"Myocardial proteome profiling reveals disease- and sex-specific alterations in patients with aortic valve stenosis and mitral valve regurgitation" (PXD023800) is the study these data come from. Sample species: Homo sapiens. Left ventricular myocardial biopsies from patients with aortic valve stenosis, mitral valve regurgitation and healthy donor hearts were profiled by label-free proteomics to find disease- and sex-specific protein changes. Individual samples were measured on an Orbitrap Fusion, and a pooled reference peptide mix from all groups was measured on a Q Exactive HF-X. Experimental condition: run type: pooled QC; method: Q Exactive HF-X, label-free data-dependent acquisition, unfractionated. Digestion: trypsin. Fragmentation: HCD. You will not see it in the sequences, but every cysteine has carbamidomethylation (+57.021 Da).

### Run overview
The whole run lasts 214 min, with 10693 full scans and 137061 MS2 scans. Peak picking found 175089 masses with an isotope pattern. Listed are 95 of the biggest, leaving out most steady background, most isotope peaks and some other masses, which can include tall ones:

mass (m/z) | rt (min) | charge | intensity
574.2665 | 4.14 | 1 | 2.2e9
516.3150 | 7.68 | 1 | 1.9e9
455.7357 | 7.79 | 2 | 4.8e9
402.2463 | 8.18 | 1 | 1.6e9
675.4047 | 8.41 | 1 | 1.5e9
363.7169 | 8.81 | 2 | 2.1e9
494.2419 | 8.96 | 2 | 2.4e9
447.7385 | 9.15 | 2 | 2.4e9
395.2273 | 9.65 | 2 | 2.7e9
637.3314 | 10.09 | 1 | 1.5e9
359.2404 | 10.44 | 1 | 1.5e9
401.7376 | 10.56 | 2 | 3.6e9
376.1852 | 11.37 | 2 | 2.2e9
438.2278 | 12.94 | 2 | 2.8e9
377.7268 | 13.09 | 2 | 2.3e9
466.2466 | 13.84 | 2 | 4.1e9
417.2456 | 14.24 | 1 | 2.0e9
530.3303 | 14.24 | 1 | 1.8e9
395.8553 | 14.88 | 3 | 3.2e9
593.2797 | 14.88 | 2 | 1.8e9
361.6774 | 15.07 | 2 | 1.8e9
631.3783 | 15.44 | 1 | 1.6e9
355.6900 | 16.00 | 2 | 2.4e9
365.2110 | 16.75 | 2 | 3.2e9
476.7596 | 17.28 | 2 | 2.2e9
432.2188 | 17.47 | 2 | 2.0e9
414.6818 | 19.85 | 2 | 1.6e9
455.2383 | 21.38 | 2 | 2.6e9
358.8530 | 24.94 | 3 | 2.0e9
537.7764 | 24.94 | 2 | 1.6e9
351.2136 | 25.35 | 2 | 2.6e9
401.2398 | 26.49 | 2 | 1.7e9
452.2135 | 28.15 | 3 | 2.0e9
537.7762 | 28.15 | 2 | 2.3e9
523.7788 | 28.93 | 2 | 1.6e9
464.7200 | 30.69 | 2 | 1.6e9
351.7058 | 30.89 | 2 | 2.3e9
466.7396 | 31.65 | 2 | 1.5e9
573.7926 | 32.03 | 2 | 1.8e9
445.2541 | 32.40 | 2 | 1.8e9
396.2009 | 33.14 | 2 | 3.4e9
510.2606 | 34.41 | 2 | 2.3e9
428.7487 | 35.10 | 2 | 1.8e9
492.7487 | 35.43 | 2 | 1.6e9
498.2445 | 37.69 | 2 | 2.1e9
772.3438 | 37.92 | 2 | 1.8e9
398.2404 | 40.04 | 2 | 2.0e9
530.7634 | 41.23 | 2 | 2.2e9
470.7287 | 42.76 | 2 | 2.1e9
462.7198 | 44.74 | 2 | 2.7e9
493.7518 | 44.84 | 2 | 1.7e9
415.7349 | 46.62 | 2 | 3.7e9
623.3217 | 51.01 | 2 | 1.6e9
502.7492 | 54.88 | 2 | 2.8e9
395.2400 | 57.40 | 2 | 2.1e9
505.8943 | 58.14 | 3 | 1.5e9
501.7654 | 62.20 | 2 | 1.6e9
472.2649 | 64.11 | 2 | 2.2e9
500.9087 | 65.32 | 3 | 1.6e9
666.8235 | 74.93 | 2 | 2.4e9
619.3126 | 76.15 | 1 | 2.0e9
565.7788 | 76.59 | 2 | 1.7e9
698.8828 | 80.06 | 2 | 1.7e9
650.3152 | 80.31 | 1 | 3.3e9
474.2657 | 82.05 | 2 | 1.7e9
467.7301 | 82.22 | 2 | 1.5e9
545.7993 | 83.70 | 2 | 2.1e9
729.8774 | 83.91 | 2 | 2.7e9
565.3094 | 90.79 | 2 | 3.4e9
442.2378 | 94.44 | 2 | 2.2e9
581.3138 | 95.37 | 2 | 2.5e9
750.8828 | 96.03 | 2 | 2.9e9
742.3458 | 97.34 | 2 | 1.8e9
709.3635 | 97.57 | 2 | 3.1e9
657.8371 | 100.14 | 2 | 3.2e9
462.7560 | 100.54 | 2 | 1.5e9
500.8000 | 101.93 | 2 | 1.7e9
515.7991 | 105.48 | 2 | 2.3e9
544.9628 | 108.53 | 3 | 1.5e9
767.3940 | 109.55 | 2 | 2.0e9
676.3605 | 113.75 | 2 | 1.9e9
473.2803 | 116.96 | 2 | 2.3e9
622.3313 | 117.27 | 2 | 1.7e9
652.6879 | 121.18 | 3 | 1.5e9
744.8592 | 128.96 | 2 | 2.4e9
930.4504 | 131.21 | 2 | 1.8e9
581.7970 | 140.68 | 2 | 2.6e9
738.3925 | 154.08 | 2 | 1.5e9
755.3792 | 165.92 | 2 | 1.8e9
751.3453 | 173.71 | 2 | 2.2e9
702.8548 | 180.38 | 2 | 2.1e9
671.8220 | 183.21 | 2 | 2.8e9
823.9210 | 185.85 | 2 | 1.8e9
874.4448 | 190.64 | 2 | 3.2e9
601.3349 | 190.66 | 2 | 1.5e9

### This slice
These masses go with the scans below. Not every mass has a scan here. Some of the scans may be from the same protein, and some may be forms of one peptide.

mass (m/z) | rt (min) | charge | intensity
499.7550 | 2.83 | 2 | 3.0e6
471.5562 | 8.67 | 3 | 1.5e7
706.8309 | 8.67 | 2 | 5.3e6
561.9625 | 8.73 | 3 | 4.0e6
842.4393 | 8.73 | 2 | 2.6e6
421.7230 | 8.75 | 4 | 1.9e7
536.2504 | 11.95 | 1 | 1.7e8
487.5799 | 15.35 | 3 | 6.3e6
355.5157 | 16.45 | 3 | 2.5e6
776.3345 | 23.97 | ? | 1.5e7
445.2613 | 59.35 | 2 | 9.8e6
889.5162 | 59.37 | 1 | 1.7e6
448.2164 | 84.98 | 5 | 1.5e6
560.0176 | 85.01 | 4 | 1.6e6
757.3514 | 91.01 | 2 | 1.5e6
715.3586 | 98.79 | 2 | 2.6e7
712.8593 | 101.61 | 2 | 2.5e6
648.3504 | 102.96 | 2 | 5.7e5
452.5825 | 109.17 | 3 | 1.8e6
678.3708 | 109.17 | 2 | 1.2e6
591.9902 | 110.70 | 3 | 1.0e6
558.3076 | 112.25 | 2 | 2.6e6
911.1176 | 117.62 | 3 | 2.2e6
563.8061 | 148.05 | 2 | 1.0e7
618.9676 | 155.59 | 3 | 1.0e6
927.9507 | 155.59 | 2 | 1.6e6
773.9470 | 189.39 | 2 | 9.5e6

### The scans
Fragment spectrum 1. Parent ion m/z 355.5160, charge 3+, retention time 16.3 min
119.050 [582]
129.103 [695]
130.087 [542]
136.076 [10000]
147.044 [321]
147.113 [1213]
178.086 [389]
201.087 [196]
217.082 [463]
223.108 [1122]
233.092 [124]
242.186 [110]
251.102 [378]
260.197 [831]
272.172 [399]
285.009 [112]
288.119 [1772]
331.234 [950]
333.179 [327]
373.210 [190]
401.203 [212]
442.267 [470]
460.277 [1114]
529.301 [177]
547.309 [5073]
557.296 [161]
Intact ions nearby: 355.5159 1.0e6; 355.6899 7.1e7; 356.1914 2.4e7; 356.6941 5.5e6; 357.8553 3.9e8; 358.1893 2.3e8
Top hit: no reliable match

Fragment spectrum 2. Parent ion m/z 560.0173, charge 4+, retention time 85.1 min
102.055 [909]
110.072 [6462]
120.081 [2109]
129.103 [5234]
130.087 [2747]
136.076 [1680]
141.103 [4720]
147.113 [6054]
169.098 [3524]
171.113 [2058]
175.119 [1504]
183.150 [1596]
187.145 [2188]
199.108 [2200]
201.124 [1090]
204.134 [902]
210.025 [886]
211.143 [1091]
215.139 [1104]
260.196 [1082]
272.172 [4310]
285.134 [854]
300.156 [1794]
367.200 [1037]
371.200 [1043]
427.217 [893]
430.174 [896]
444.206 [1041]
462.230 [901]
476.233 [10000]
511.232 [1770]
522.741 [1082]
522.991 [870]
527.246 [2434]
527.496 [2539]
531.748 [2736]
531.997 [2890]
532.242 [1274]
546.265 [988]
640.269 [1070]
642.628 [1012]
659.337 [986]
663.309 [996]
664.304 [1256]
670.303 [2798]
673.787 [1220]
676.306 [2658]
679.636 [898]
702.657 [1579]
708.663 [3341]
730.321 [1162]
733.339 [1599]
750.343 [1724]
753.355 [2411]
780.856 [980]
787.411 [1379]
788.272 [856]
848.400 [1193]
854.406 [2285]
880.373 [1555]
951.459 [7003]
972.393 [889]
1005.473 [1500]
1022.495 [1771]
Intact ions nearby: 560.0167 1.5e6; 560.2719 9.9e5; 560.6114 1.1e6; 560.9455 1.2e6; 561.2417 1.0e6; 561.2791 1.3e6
Top hit: LPTLDHTLNETDHSYESHK (almost certain, 99%)
Assignments: 102.055 (Imm-E), 110.072 (Imm-H), 129.103 (y1-H2O), 130.087 (y1-NH3), 136.076 (Imm-Y), 147.113 (y1), 183.150 (a2), 211.143 (b2), 371.200 (y3), 427.217 (internal-PTLD), 444.206 (y7++), 531.748 (y18++++), 531.997 (y18++++ isotope), 642.628 (y16+++), 663.309 (y5), 673.787 (y11++), 676.306 (y17+++), 708.663 (y18+++), 730.321 (y12++), 750.343 (y6), 780.856 (y13++)

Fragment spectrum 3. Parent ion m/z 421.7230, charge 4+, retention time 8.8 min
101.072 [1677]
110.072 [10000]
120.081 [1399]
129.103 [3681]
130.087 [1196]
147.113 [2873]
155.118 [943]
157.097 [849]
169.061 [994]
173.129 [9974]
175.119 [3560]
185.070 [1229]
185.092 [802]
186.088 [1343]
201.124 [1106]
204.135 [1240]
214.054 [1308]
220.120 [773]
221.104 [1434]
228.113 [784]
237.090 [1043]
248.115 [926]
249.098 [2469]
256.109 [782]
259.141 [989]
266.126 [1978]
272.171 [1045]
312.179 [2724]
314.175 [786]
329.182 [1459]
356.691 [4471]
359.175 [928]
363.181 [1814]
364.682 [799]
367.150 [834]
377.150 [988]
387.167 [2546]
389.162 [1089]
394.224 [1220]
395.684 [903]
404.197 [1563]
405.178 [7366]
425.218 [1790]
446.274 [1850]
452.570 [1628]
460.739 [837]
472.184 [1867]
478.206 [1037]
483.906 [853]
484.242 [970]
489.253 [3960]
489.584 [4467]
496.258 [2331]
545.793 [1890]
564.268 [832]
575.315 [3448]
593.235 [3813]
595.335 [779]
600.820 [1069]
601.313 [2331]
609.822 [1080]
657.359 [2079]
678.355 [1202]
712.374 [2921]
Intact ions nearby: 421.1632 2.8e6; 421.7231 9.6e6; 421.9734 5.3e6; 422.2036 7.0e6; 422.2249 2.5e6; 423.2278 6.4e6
Top hit: TVQHQVAAHHEATVR (almost certain, 99%)
Assignments: 101.072 (Imm-Q), 110.072 (Imm-H), 173.129 (a2), 175.119 (y1), 201.124 (b2), 266.126 (internal-QH), 329.182 (b3), 356.691 (y6++), 425.218 (y7++), 446.274 (y4), 452.570 (y12+++), 460.739 (y8++), 496.258 (y9++), 545.793 (y10++), 575.315 (y5), 600.820 (y11-H2O++), 601.313 (y11-NH3++), 609.822 (y11++), 678.355 (y12++), 712.374 (y6)

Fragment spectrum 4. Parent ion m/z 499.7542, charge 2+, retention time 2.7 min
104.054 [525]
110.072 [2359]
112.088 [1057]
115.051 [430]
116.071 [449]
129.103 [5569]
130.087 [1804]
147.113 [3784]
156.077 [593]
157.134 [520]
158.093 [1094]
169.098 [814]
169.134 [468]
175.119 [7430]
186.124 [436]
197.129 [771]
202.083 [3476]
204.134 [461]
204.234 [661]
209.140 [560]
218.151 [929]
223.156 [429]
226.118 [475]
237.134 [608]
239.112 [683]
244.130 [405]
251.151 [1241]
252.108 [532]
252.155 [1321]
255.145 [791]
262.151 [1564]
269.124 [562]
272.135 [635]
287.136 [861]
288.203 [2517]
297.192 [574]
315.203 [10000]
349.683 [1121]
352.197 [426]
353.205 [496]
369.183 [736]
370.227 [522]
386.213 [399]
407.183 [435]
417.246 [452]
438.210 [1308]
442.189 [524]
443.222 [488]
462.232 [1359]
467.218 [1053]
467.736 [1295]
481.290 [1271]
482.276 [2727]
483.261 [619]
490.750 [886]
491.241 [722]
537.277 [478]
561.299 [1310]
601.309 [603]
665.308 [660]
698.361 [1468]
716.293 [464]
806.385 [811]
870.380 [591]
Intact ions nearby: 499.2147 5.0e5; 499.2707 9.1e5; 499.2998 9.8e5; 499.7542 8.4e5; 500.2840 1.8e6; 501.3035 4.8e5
Top hit: SNVHVSNNK (almost certain, 99%)
Assignments: 110.072 (Imm-H), 129.103 (y1-H2O), 130.087 (y1-NH3), 147.113 (y1), 202.083 (b2), 244.130 (y2-NH3), 349.683 (y6++), 438.210 (b4), 462.232 (y4), 490.750 (precursor-H2O++), 491.241 (precursor-NH3++), 537.277 (b5), 561.299 (y5), 698.361 (y6)

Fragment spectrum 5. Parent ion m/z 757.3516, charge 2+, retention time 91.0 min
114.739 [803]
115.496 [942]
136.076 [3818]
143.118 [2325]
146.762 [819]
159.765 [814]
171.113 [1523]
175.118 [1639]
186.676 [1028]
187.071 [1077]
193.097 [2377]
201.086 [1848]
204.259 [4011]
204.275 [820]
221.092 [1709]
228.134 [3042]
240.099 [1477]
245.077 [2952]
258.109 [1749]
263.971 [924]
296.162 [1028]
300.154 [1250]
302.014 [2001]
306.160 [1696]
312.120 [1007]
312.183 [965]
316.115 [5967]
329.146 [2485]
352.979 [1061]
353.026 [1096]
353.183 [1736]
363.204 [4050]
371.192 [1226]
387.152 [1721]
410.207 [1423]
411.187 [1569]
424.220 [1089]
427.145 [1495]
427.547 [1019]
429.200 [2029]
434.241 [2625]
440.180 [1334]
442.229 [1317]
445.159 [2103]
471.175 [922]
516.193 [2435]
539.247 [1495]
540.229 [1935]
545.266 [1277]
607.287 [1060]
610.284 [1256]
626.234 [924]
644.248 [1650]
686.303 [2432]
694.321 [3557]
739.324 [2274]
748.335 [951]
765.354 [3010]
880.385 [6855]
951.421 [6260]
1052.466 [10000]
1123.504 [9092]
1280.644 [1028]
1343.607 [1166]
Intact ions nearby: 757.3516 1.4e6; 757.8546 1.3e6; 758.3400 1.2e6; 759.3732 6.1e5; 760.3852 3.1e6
Top hit: GLGYATADASATEMR (almost certain, 99%)
Assignments: 136.076 (Imm-Y), 143.118 (a2), 171.113 (b2), 175.118 (y1), 187.071 (internal-AD), 193.097 (internal-GY-CO), 221.092 (internal-GY), 228.134 (b3), 258.109 (internal-ADA), 306.160 (y2), 545.266 (b6-H2O), 607.287 (y5), 694.321 (y6), 765.354 (y7), 880.385 (y8), 951.421 (y9), 1052.466 (y10), 1123.504 (y11)

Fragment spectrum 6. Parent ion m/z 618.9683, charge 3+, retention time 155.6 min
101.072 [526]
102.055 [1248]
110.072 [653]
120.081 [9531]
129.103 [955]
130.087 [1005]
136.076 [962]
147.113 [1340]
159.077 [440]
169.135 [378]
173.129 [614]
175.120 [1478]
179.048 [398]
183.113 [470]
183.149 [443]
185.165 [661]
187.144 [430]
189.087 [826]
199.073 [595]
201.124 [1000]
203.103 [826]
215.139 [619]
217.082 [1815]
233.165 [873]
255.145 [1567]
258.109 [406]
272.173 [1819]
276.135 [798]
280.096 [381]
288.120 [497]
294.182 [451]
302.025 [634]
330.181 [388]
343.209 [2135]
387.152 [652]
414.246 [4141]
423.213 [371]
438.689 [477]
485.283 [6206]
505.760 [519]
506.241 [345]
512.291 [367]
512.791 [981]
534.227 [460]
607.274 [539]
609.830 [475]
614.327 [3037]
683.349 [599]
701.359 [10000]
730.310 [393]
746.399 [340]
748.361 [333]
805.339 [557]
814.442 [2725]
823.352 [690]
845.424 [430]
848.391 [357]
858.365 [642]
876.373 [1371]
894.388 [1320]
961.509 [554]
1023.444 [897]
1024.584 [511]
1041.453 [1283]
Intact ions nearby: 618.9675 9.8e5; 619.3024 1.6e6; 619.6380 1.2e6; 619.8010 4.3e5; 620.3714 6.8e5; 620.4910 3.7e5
Top hit: TTFQEESAFISEAAAPR (almost certain, 99%)
Assignments: 101.072 (Imm-Q), 102.055 (Imm-E), 120.081 (Imm-F), 159.077 (internal-SA), 173.129 (internal-IS-CO), 175.120 (y1), 183.113 (internal-IS-H2O), 189.087 (internal-ES-CO), 199.073 (internal-ES-H2O), 201.124 (internal-IS), 203.103 (b2), 217.082 (internal-ES), 255.145 (y2-NH3), 258.109 (internal-QE), 272.173 (y2), 276.135 (internal-FQ), 288.120 (internal-ESA), 343.209 (y3), 387.152 (internal-QEE), 414.246 (y4), 485.283 (y5), 607.274 (b5), 614.327 (y6), 683.349 (y7-H2O), 701.359 (y7), 805.339 (b7-H2O), 814.442 (y8), 823.352 (b7), 876.373 (b8-H2O), 894.388 (b8), 961.509 (y9), 1023.444 (b9-H2O), 1041.453 (b9)

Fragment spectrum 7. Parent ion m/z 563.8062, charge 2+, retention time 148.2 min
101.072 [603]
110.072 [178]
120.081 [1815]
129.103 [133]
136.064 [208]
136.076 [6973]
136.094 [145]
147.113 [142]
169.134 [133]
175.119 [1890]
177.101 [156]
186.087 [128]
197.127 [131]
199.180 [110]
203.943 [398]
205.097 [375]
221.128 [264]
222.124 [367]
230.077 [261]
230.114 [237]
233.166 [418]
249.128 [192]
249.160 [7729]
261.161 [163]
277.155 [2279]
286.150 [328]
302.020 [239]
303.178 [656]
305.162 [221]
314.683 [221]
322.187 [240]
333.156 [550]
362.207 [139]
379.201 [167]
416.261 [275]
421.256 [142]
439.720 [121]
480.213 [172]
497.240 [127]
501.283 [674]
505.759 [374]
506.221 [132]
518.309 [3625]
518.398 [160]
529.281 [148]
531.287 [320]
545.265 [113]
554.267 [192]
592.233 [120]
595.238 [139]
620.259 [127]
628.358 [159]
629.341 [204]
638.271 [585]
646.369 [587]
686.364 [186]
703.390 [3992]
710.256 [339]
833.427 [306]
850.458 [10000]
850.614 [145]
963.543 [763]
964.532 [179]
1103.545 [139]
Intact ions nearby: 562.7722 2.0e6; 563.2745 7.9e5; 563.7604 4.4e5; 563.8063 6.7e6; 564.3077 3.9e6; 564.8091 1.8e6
Top hit: YLFGQPVFR (almost certain, 99%)
Assignments: 101.072 (Imm-Q), 120.081 (Imm-F), 136.076 (Imm-Y), 169.134 (internal-PV-CO), 175.119 (y1), 177.101 (internal-FG-CO), 186.087 (internal-GQ), 197.127 (internal-PV), 205.097 (internal-FG), 233.166 (internal-LF-CO), 249.160 (a2), 261.161 (internal-LF), 277.155 (b2), 305.162 (y2-NH3), 322.187 (y2), 333.156 (internal-FGQ), 421.256 (y3), 501.283 (y4-NH3), 518.309 (y4), 629.341 (y5-NH3), 646.369 (y5), 686.364 (y6-NH3), 703.390 (y6), 833.427 (y7-NH3), 850.458 (y7), 963.543 (y8)

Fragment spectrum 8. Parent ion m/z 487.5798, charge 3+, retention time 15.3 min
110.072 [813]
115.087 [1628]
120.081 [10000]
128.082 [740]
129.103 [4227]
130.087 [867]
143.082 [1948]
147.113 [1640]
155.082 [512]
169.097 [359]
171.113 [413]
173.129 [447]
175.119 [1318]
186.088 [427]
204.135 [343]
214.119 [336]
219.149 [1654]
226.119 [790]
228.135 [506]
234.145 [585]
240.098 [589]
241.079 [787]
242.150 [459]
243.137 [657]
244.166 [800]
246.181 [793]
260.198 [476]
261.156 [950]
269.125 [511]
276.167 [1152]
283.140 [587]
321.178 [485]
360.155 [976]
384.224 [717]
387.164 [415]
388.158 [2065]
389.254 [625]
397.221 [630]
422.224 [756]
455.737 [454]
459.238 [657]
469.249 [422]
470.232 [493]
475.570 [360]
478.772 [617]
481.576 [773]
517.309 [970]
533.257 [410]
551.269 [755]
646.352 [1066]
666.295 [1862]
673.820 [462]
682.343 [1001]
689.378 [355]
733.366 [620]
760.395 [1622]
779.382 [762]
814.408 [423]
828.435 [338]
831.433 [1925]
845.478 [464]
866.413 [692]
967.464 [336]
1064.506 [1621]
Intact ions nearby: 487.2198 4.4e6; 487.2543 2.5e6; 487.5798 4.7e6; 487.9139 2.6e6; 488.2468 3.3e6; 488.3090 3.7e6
Top hit: PGNKPTSLDETSSK (almost certain, 99%)
Assignments: 129.103 (y1-H2O), 130.087 (y1-NH3), 147.113 (y1), 155.082 (b2), 234.145 (y2), 269.125 (b3), 321.178 (y3), 397.221 (b4), 422.224 (y4), 455.737 (b9++), 481.576 (precursor-H2O+++), 533.257 (y5-H2O), 551.269 (y5), 666.295 (y6), 673.820 (y13-NH3++), 779.382 (y7), 866.413 (y8), 967.464 (y9), 1064.506 (y10)

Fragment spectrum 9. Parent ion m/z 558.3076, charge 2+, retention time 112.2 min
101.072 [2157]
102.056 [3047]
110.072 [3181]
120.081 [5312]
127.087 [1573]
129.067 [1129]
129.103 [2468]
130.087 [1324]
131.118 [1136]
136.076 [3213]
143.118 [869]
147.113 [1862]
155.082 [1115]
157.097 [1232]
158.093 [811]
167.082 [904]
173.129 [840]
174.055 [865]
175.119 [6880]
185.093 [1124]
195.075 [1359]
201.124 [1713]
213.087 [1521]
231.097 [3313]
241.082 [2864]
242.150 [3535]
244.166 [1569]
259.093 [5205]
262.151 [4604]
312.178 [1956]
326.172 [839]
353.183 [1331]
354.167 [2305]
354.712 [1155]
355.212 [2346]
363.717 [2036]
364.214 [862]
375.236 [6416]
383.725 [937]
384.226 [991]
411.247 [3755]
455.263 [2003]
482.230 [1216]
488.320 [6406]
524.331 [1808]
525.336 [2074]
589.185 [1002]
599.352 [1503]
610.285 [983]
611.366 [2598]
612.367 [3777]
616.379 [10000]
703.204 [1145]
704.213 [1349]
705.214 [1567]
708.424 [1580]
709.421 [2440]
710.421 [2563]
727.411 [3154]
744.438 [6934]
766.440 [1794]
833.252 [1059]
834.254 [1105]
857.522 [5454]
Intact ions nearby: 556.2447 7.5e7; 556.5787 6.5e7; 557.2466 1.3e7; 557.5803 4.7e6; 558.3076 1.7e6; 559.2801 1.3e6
Top hit: EELQQILSR (almost certain, 99%)
Assignments: 101.072 (Imm-Q), 102.056 (a1), 158.093 (y1-NH3), 173.129 (internal-LS-CO), 175.119 (y1), 201.124 (internal-LS), 231.097 (a2), 241.082 (b2-H2O), 242.150 (internal-LQ), 259.093 (b2), 262.151 (y2), 354.167 (b3-H2O), 363.717 (y6-H2O++), 375.236 (y3), 482.230 (b4-H2O), 488.320 (y4), 599.352 (y5-NH3), 610.285 (b5-H2O), 616.379 (y5), 727.411 (y6-NH3), 744.438 (y6), 857.522 (y7)

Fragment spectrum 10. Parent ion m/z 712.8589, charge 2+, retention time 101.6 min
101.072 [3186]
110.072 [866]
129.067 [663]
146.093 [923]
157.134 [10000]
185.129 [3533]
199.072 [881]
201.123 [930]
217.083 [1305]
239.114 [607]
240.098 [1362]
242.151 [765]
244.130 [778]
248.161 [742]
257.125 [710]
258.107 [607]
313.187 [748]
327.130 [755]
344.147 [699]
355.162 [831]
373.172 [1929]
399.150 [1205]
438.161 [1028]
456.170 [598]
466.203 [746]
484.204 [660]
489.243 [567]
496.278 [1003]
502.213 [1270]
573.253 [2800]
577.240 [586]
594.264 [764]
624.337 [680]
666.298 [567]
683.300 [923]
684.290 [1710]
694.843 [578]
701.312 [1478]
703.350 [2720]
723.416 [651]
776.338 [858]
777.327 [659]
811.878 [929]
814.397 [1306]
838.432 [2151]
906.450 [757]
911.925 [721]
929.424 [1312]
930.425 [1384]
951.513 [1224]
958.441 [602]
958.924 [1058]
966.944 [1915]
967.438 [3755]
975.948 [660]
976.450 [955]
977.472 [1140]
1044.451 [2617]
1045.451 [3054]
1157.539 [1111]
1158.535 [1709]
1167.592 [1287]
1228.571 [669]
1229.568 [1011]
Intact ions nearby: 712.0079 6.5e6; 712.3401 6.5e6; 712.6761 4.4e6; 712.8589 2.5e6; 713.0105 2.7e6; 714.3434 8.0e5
Top hit: QQSEIDVQTFTK at M+1 (almost certain, 99%)
Assignments: 101.072 (a1), 239.114 (b2-H2O), 240.098 (b2-NH3), 248.161 (y2), 257.125 (b2), 327.130 (b3-NH3), 456.170 (b4-NH3), 496.278 (y4), 624.337 (y5), 683.300 (b6-H2O), 684.290 (b6-NH3), 701.312 (b6), 703.350 (precursor-H2O++), 838.432 (y7), 951.513 (y8), 1167.592 (y10)

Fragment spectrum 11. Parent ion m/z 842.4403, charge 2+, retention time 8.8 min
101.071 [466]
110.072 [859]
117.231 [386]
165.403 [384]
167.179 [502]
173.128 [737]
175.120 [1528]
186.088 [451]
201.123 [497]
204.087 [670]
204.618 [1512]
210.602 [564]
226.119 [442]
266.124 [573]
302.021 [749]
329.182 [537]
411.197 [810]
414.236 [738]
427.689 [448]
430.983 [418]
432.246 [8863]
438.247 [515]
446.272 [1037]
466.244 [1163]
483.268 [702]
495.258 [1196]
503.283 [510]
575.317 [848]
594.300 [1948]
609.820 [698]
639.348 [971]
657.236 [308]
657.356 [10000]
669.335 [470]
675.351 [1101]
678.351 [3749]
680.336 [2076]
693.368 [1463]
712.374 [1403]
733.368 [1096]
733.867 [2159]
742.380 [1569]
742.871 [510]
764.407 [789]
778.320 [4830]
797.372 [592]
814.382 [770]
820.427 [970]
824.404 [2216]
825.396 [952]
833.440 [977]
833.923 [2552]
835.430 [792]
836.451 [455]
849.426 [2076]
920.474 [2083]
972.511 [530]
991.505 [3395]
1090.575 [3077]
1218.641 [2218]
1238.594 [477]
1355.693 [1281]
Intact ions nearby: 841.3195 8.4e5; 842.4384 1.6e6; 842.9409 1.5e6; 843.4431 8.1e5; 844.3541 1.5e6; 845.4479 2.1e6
Same neutral mass as scan 3, at another charge and at about the same time. Recurring here: scan 3's b2, b3, y1, y4, y5, y6, y11++ and y12++.
Top hit: TVQHQVAAHHEATVR (almost certain, 99%)
Assignments: 101.071 (Imm-Q), 110.072 (Imm-H), 173.128 (a2), 175.120 (y1), 201.123 (b2), 266.124 (internal-QH), 329.182 (b3), 438.247 (a4), 446.272 (y4), 466.244 (b4), 575.317 (y5), 594.300 (b5), 609.820 (y11++), 675.351 (b6-H2O), 678.351 (y12++), 693.368 (b6), 712.374 (y6), 733.368 (y13-H2O++), 733.867 (y13-NH3++), 742.380 (y13++), 764.407 (b7), 833.440 (precursor-H2O++), 833.923 (precursor-NH3++), 849.426 (y7), 920.474 (y8), 972.511 (b9), 991.505 (y9), 1090.575 (y10), 1218.641 (y11), 1238.594 (b11), 1355.693 (y12)

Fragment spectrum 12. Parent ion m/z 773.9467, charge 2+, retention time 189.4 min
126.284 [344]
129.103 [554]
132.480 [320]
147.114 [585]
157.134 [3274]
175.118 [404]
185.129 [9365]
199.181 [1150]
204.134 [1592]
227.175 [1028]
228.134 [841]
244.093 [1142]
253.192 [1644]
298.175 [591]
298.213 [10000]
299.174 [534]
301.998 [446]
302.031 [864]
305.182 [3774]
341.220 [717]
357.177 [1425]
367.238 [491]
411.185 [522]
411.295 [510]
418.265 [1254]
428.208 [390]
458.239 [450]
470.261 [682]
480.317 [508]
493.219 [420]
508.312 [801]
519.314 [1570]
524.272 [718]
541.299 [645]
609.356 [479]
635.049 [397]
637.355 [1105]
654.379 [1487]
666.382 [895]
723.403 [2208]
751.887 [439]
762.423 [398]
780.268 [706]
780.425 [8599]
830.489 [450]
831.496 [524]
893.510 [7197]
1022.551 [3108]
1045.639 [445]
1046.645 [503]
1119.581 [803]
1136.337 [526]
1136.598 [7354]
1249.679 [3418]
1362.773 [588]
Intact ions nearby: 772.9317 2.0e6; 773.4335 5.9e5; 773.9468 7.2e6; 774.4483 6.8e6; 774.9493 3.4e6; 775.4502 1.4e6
Top hit: ALLLNELGGFTITGK (almost certain, 99%)
Assignments: 129.103 (y1-H2O), 147.114 (y1), 157.134 (a2), 185.129 (b2), 199.181 (internal-LL-CO), 204.134 (y2), 227.175 (internal-LL), 228.134 (internal-LN), 244.093 (internal-NE), 298.213 (b3), 305.182 (y3), 341.220 (internal-LLN), 357.177 (internal-LNE), 411.295 (b4), 418.265 (y4), 470.261 (internal-LLNE), 508.312 (b5-NH3), 519.314 (y5), 637.355 (b6-NH3), 654.379 (b6), 666.382 (y6), 723.403 (y7), 780.425 (y8), 893.510 (y9), 1022.551 (y10), 1136.598 (y11), 1249.679 (y12), 1362.773 (y13)

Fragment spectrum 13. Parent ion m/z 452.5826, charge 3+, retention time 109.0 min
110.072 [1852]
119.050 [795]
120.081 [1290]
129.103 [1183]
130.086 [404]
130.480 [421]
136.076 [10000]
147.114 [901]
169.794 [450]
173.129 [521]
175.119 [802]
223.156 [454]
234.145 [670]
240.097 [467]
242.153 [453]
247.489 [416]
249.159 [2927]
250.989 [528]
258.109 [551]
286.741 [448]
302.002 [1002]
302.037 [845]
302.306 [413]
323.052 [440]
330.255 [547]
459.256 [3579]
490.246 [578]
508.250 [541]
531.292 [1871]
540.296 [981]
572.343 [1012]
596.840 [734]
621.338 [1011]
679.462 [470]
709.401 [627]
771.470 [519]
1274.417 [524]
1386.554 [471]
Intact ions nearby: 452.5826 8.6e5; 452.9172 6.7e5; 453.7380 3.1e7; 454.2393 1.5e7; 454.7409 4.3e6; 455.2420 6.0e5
Top hit: YLEQLHLPQSK (almost certain, 99%)
Assignments: 110.072 (Imm-H), 129.103 (y1-H2O), 130.086 (y1-NH3), 136.076 (Imm-Y), 147.114 (y1), 234.145 (y2), 240.097 (internal-EQ-H2O), 242.153 (internal-QL), 249.159 (a2), 258.109 (internal-EQ), 459.256 (y4), 508.250 (internal-EQLH), 531.292 (y9-H2O++), 540.296 (y9++), 572.343 (y5), 596.840 (y10++), 709.401 (y6)

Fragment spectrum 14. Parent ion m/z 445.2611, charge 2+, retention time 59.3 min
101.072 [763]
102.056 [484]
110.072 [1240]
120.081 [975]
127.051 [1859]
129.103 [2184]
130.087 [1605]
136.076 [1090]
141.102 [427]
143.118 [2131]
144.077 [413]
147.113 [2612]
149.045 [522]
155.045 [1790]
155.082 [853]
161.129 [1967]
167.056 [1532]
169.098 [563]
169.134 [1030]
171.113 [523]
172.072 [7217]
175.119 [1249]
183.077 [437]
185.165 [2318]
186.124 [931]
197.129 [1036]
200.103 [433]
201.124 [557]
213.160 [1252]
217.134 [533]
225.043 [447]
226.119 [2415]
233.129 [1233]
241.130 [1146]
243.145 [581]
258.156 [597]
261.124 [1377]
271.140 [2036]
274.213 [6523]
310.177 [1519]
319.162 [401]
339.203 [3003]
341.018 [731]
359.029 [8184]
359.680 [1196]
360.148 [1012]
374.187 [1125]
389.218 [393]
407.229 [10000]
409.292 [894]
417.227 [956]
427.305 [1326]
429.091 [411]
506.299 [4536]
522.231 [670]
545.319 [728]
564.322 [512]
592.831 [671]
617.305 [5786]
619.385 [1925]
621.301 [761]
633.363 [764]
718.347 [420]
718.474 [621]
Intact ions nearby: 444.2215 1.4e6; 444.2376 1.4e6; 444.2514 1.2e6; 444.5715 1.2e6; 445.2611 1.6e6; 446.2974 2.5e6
Top hit: GNVIVPYK (almost certain, 99%)
Assignments: 129.103 (y1-H2O), 130.087 (y1-NH3), 136.076 (Imm-Y), 144.077 (a2), 147.113 (y1), 155.045 (b2-NH3), 172.072 (b2), 243.145 (a3), 271.140 (b3), 310.177 (y2), 389.218 (y3-H2O), 407.229 (y3), 506.299 (y4), 619.385 (y5)

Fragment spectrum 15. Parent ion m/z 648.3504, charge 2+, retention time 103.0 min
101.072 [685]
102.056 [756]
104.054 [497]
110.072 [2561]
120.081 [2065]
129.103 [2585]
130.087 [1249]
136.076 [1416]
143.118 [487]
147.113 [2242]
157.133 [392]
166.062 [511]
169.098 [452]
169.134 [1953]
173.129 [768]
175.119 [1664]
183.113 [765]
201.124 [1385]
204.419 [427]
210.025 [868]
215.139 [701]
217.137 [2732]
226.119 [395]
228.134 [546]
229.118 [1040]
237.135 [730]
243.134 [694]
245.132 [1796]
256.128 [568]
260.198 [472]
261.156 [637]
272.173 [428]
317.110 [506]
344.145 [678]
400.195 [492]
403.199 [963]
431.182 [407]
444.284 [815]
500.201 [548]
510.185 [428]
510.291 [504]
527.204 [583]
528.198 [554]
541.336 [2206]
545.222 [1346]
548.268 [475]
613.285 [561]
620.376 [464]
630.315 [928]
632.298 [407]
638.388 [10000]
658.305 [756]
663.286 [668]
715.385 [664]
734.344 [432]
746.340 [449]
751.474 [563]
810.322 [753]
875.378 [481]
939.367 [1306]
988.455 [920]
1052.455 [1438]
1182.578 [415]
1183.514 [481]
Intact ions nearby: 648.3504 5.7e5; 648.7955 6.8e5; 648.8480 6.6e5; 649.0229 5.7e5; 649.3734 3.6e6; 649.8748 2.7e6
Top hit: LDDSNIPPPSLK (highly likely, 90%)
Assignments: 129.103 (y1-H2O), 130.087 (y1-NH3), 147.113 (y1), 201.124 (a2), 229.118 (b2), 260.198 (y2), 317.110 (internal-DSN), 344.145 (b3), 431.182 (b4), 444.284 (y4), 528.198 (b5-NH3), 541.336 (y5), 545.222 (b5), 620.376 (y6-H2O), 630.315 (a6), 638.388 (y6), 658.305 (b6), 751.474 (y7)

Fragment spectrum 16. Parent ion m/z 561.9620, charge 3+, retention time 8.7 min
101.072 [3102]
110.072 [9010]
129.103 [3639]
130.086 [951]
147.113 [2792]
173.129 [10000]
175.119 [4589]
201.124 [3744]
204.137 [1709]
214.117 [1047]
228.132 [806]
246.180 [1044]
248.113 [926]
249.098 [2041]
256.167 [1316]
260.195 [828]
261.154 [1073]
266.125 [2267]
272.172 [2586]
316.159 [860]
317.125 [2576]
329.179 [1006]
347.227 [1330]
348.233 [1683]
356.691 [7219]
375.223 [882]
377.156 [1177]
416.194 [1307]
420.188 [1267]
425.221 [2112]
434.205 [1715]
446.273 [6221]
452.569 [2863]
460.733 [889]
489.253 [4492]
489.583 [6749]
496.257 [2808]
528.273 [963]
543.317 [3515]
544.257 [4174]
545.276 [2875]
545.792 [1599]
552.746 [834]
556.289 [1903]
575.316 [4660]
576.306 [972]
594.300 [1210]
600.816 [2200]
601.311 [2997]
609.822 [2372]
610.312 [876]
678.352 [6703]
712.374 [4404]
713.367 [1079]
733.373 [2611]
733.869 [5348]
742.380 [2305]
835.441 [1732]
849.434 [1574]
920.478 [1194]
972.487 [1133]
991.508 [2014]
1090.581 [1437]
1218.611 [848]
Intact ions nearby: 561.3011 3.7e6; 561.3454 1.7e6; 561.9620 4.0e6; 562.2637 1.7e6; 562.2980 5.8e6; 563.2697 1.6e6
Same neutral mass as scan 3, in a different charge state and at about the same time. The peaks in common include that scan's y6, y6++, y7++, y9++, y10++, y11++, y12++ and y12+++.
Top hit: TVQHQVAAHHEATVR (almost certain, 99%)
Assignments: 101.072 (Imm-Q), 110.072 (Imm-H), 173.129 (a2), 175.119 (y1), 201.124 (b2), 228.132 (internal-VQ), 266.125 (internal-QH), 329.179 (b3), 356.691 (y6++), 425.221 (y7++), 446.273 (y4), 452.569 (y12+++), 496.257 (y9++), 545.792 (y10++), 556.289 (precursor-NH3+++), 575.316 (y5), 594.300 (b5), 600.816 (y11-H2O++), 601.311 (y11-NH3++), 609.822 (y11++), 678.352 (y12++), 712.374 (y6), 733.373 (y13-H2O++), 733.869 (y13-NH3++), 742.380 (y13++), 835.441 (b8), 849.434 (y7), 920.478 (y8), 991.508 (y9), 1090.581 (y10)

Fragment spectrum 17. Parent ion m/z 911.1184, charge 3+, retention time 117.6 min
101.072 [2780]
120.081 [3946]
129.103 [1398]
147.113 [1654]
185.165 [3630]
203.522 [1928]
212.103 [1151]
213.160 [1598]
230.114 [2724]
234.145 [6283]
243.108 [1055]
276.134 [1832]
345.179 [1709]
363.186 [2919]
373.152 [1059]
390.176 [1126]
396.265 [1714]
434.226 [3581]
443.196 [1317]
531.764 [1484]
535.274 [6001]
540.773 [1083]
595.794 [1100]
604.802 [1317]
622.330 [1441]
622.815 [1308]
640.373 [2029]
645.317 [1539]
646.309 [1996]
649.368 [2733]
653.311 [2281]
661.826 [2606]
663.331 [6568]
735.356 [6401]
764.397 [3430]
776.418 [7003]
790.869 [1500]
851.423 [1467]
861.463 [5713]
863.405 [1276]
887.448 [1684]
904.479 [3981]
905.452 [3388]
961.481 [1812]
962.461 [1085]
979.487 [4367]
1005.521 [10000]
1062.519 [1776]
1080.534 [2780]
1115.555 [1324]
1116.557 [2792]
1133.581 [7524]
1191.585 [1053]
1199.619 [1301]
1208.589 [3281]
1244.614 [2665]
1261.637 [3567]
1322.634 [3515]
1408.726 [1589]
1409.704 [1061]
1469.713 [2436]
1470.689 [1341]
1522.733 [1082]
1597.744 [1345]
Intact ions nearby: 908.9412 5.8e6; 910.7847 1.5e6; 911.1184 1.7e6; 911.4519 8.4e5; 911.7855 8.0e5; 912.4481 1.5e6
Top hit: VIDAHLDSQTQNFQQTQIQTAESK at M+1 (almost certain, 99%)
Assignments: 101.072 (Imm-Q), 120.081 (Imm-F), 129.103 (y1-H2O), 147.113 (y1), 185.165 (a2), 212.103 (internal-QT-H2O), 213.160 (b2), 230.114 (internal-QT), 234.145 (y2), 243.108 (internal-QN), 276.134 (internal-FQ), 345.179 (y3-H2O), 363.186 (y3), 390.176 (internal-QNF), 434.226 (y4), 531.764 (b10-H2O++), 535.274 (y5), 540.773 (b10++), 595.794 (b11-H2O++), 604.802 (b11++), 622.815 (y11-NH3++), 645.317 (y6-H2O), 646.309 (y6-NH3), 649.368 (b6), 653.311 (b12-NH3++), 661.826 (b12++), 663.331 (y6), 735.356 (b13++), 764.397 (b7), 776.418 (y7), 790.869 (b14-NH3++), 851.423 (b8), 863.405 (b15++), 887.448 (y8-NH3), 904.479 (y8), 961.481 (b9-H2O), 962.461 (b9-NH3), 979.487 (b9), 1005.521 (y9), 1062.519 (b10-H2O), 1080.534 (b10), 1115.555 (y10-H2O), 1116.557 (y10-NH3), 1133.581 (y10), 1208.589 (b11), 1244.614 (y11-NH3), 1261.637 (y11), 1322.634 (b12), 1408.726 (y12), 1469.713 (b13), 1522.733 (y13), 1597.744 (b14)

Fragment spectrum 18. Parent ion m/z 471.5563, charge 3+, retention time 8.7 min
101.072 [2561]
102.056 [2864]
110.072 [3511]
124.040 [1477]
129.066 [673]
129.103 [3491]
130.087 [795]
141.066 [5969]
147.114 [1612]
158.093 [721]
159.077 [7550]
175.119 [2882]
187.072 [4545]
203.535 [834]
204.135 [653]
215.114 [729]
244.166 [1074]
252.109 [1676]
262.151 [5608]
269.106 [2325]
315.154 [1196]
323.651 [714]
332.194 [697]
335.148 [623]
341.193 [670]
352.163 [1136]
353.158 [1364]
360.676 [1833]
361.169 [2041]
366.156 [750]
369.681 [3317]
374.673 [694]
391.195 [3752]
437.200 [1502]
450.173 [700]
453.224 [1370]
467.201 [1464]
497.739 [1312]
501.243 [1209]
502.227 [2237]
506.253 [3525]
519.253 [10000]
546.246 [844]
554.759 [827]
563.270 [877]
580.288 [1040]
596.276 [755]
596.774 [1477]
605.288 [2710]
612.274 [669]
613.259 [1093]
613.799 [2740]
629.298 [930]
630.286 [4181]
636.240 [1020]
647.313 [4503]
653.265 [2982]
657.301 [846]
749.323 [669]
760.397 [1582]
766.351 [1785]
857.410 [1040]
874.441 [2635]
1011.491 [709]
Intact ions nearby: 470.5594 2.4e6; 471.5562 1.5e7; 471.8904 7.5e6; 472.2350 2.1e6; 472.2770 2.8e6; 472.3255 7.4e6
Top hit: GETNHNIQQESR (almost certain, 99%)
Assignments: 101.072 (Imm-Q), 102.056 (Imm-E), 110.072 (Imm-H), 158.093 (y1-NH3), 159.077 (a2), 175.119 (y1), 187.072 (b2), 252.109 (internal-NH), 262.151 (y2), 315.154 (y5-H2O++), 335.148 (internal-TNH-H2O), 353.158 (internal-TNH), 366.156 (internal-NHN), 374.673 (b7-H2O++), 391.195 (y3), 467.201 (internal-TNHN), 497.739 (y8-NH3++), 501.243 (y4-H2O), 502.227 (y4-NH3), 506.253 (y8++), 519.253 (y4), 554.759 (y9-NH3++), 563.270 (y9++), 605.288 (y10-NH3++), 613.799 (y10++), 629.298 (y5-H2O), 630.286 (y5-NH3), 636.240 (b6-NH3), 647.313 (y5), 653.265 (b6), 749.323 (b7-NH3), 760.397 (y6), 766.351 (b7), 857.410 (y7-NH3), 874.441 (y7), 1011.491 (y8)

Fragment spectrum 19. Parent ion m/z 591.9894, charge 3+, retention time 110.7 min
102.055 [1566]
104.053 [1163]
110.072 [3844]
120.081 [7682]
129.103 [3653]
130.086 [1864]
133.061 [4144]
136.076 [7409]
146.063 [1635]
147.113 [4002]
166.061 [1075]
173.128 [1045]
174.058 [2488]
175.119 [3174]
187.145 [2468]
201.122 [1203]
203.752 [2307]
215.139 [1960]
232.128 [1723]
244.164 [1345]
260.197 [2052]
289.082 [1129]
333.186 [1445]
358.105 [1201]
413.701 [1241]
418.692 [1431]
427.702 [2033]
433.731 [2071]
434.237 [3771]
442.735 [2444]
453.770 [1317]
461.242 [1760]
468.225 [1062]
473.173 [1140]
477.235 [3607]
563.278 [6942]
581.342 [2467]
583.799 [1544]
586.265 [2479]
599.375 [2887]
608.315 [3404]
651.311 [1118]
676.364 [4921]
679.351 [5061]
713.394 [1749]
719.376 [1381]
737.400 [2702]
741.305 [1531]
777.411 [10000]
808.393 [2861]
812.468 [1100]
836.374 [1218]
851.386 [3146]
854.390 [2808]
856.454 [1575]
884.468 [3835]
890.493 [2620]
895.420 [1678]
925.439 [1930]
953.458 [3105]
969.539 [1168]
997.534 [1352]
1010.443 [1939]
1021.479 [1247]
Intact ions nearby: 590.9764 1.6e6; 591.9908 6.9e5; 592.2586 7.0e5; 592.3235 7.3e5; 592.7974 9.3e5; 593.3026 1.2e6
Top hit: TRPPSPTFITIESTAR (highly likely, 90%)
Assignments: 102.055 (Imm-E), 120.081 (Imm-F), 175.119 (y1), 433.731 (b8-H2O++), 434.237 (y4), 442.735 (b8++), 563.278 (y5), 676.364 (y6), 719.376 (b7-H2O), 737.400 (b7), 777.411 (y7), 884.468 (b8), 890.493 (y8), 997.534 (b9)

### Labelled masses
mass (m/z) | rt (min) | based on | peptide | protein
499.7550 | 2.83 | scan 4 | SNVHVSNNK | XIRP2
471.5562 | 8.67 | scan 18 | GETNHNIQQESR | XIRP2
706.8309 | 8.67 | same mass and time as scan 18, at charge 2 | GETNHNIQQESR | XIRP2
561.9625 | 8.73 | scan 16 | TVQHQVAAHHEATVR | XIRP2
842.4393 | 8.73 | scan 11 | TVQHQVAAHHEATVR | XIRP2
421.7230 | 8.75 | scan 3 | TVQHQVAAHHEATVR | XIRP2
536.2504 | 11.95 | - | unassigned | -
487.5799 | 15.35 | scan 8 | PGNKPTSLDETSSK | XIRP2
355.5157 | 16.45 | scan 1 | unassigned | -
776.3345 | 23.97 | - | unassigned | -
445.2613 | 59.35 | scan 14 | GNVIVPYK | SLC8A1
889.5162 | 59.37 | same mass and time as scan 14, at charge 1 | GNVIVPYK | SLC8A1
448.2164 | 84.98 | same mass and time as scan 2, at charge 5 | LPTLDHTLNETDHSYESHK | XIRP2
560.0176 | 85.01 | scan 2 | LPTLDHTLNETDHSYESHK | XIRP2
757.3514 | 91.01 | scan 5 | GLGYATADASATEMR | XIRP2
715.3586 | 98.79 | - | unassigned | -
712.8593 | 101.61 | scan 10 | QQSEIDVQTFTK at M+1 | XIRP2
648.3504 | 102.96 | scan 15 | LDDSNIPPPSLK | XIRP2
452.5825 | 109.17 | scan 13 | YLEQLHLPQSK | XIRP2
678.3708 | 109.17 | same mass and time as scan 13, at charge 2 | YLEQLHLPQSK | XIRP2
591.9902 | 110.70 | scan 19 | TRPPSPTFITIESTAR | XIRP2
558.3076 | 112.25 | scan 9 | EELQQILSR | XIRP2
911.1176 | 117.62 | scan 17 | VIDAHLDSQTQNFQQTQIQTAESK at M+1 | XIRP2
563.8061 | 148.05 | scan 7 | YLFGQPVFR | SLC8A1
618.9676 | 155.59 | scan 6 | TTFQEESAFISEAAAPR | XIRP2
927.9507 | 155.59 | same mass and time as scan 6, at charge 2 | TTFQEESAFISEAAAPR | XIRP2
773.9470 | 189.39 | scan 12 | ALLLNELGGFTITGK | SLC8A1

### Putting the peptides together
- Scans 2, 3, 4, 5, 6, 8, 9, 10, 11, 13, 15, 16, 17, 18 and 19: 13 peptides of Xin actin-binding repeat-containing protein 2 (XIRP2, A4UGR9). These scans cover residues 2517-2527, 2540-2570, 2682-2705, 2777-2785, 2867-2880, 2882-2890, 2904-2918, 2929-2956, 3183-3194 and 3318-3349 of its 3374 residues.
- Scans 7, 12 and 14: 3 peptides of Sodium/calcium exchanger 1 (SLC8A1, P32418). These scans cover residues 568-575 and 639-662 of its 973 residues.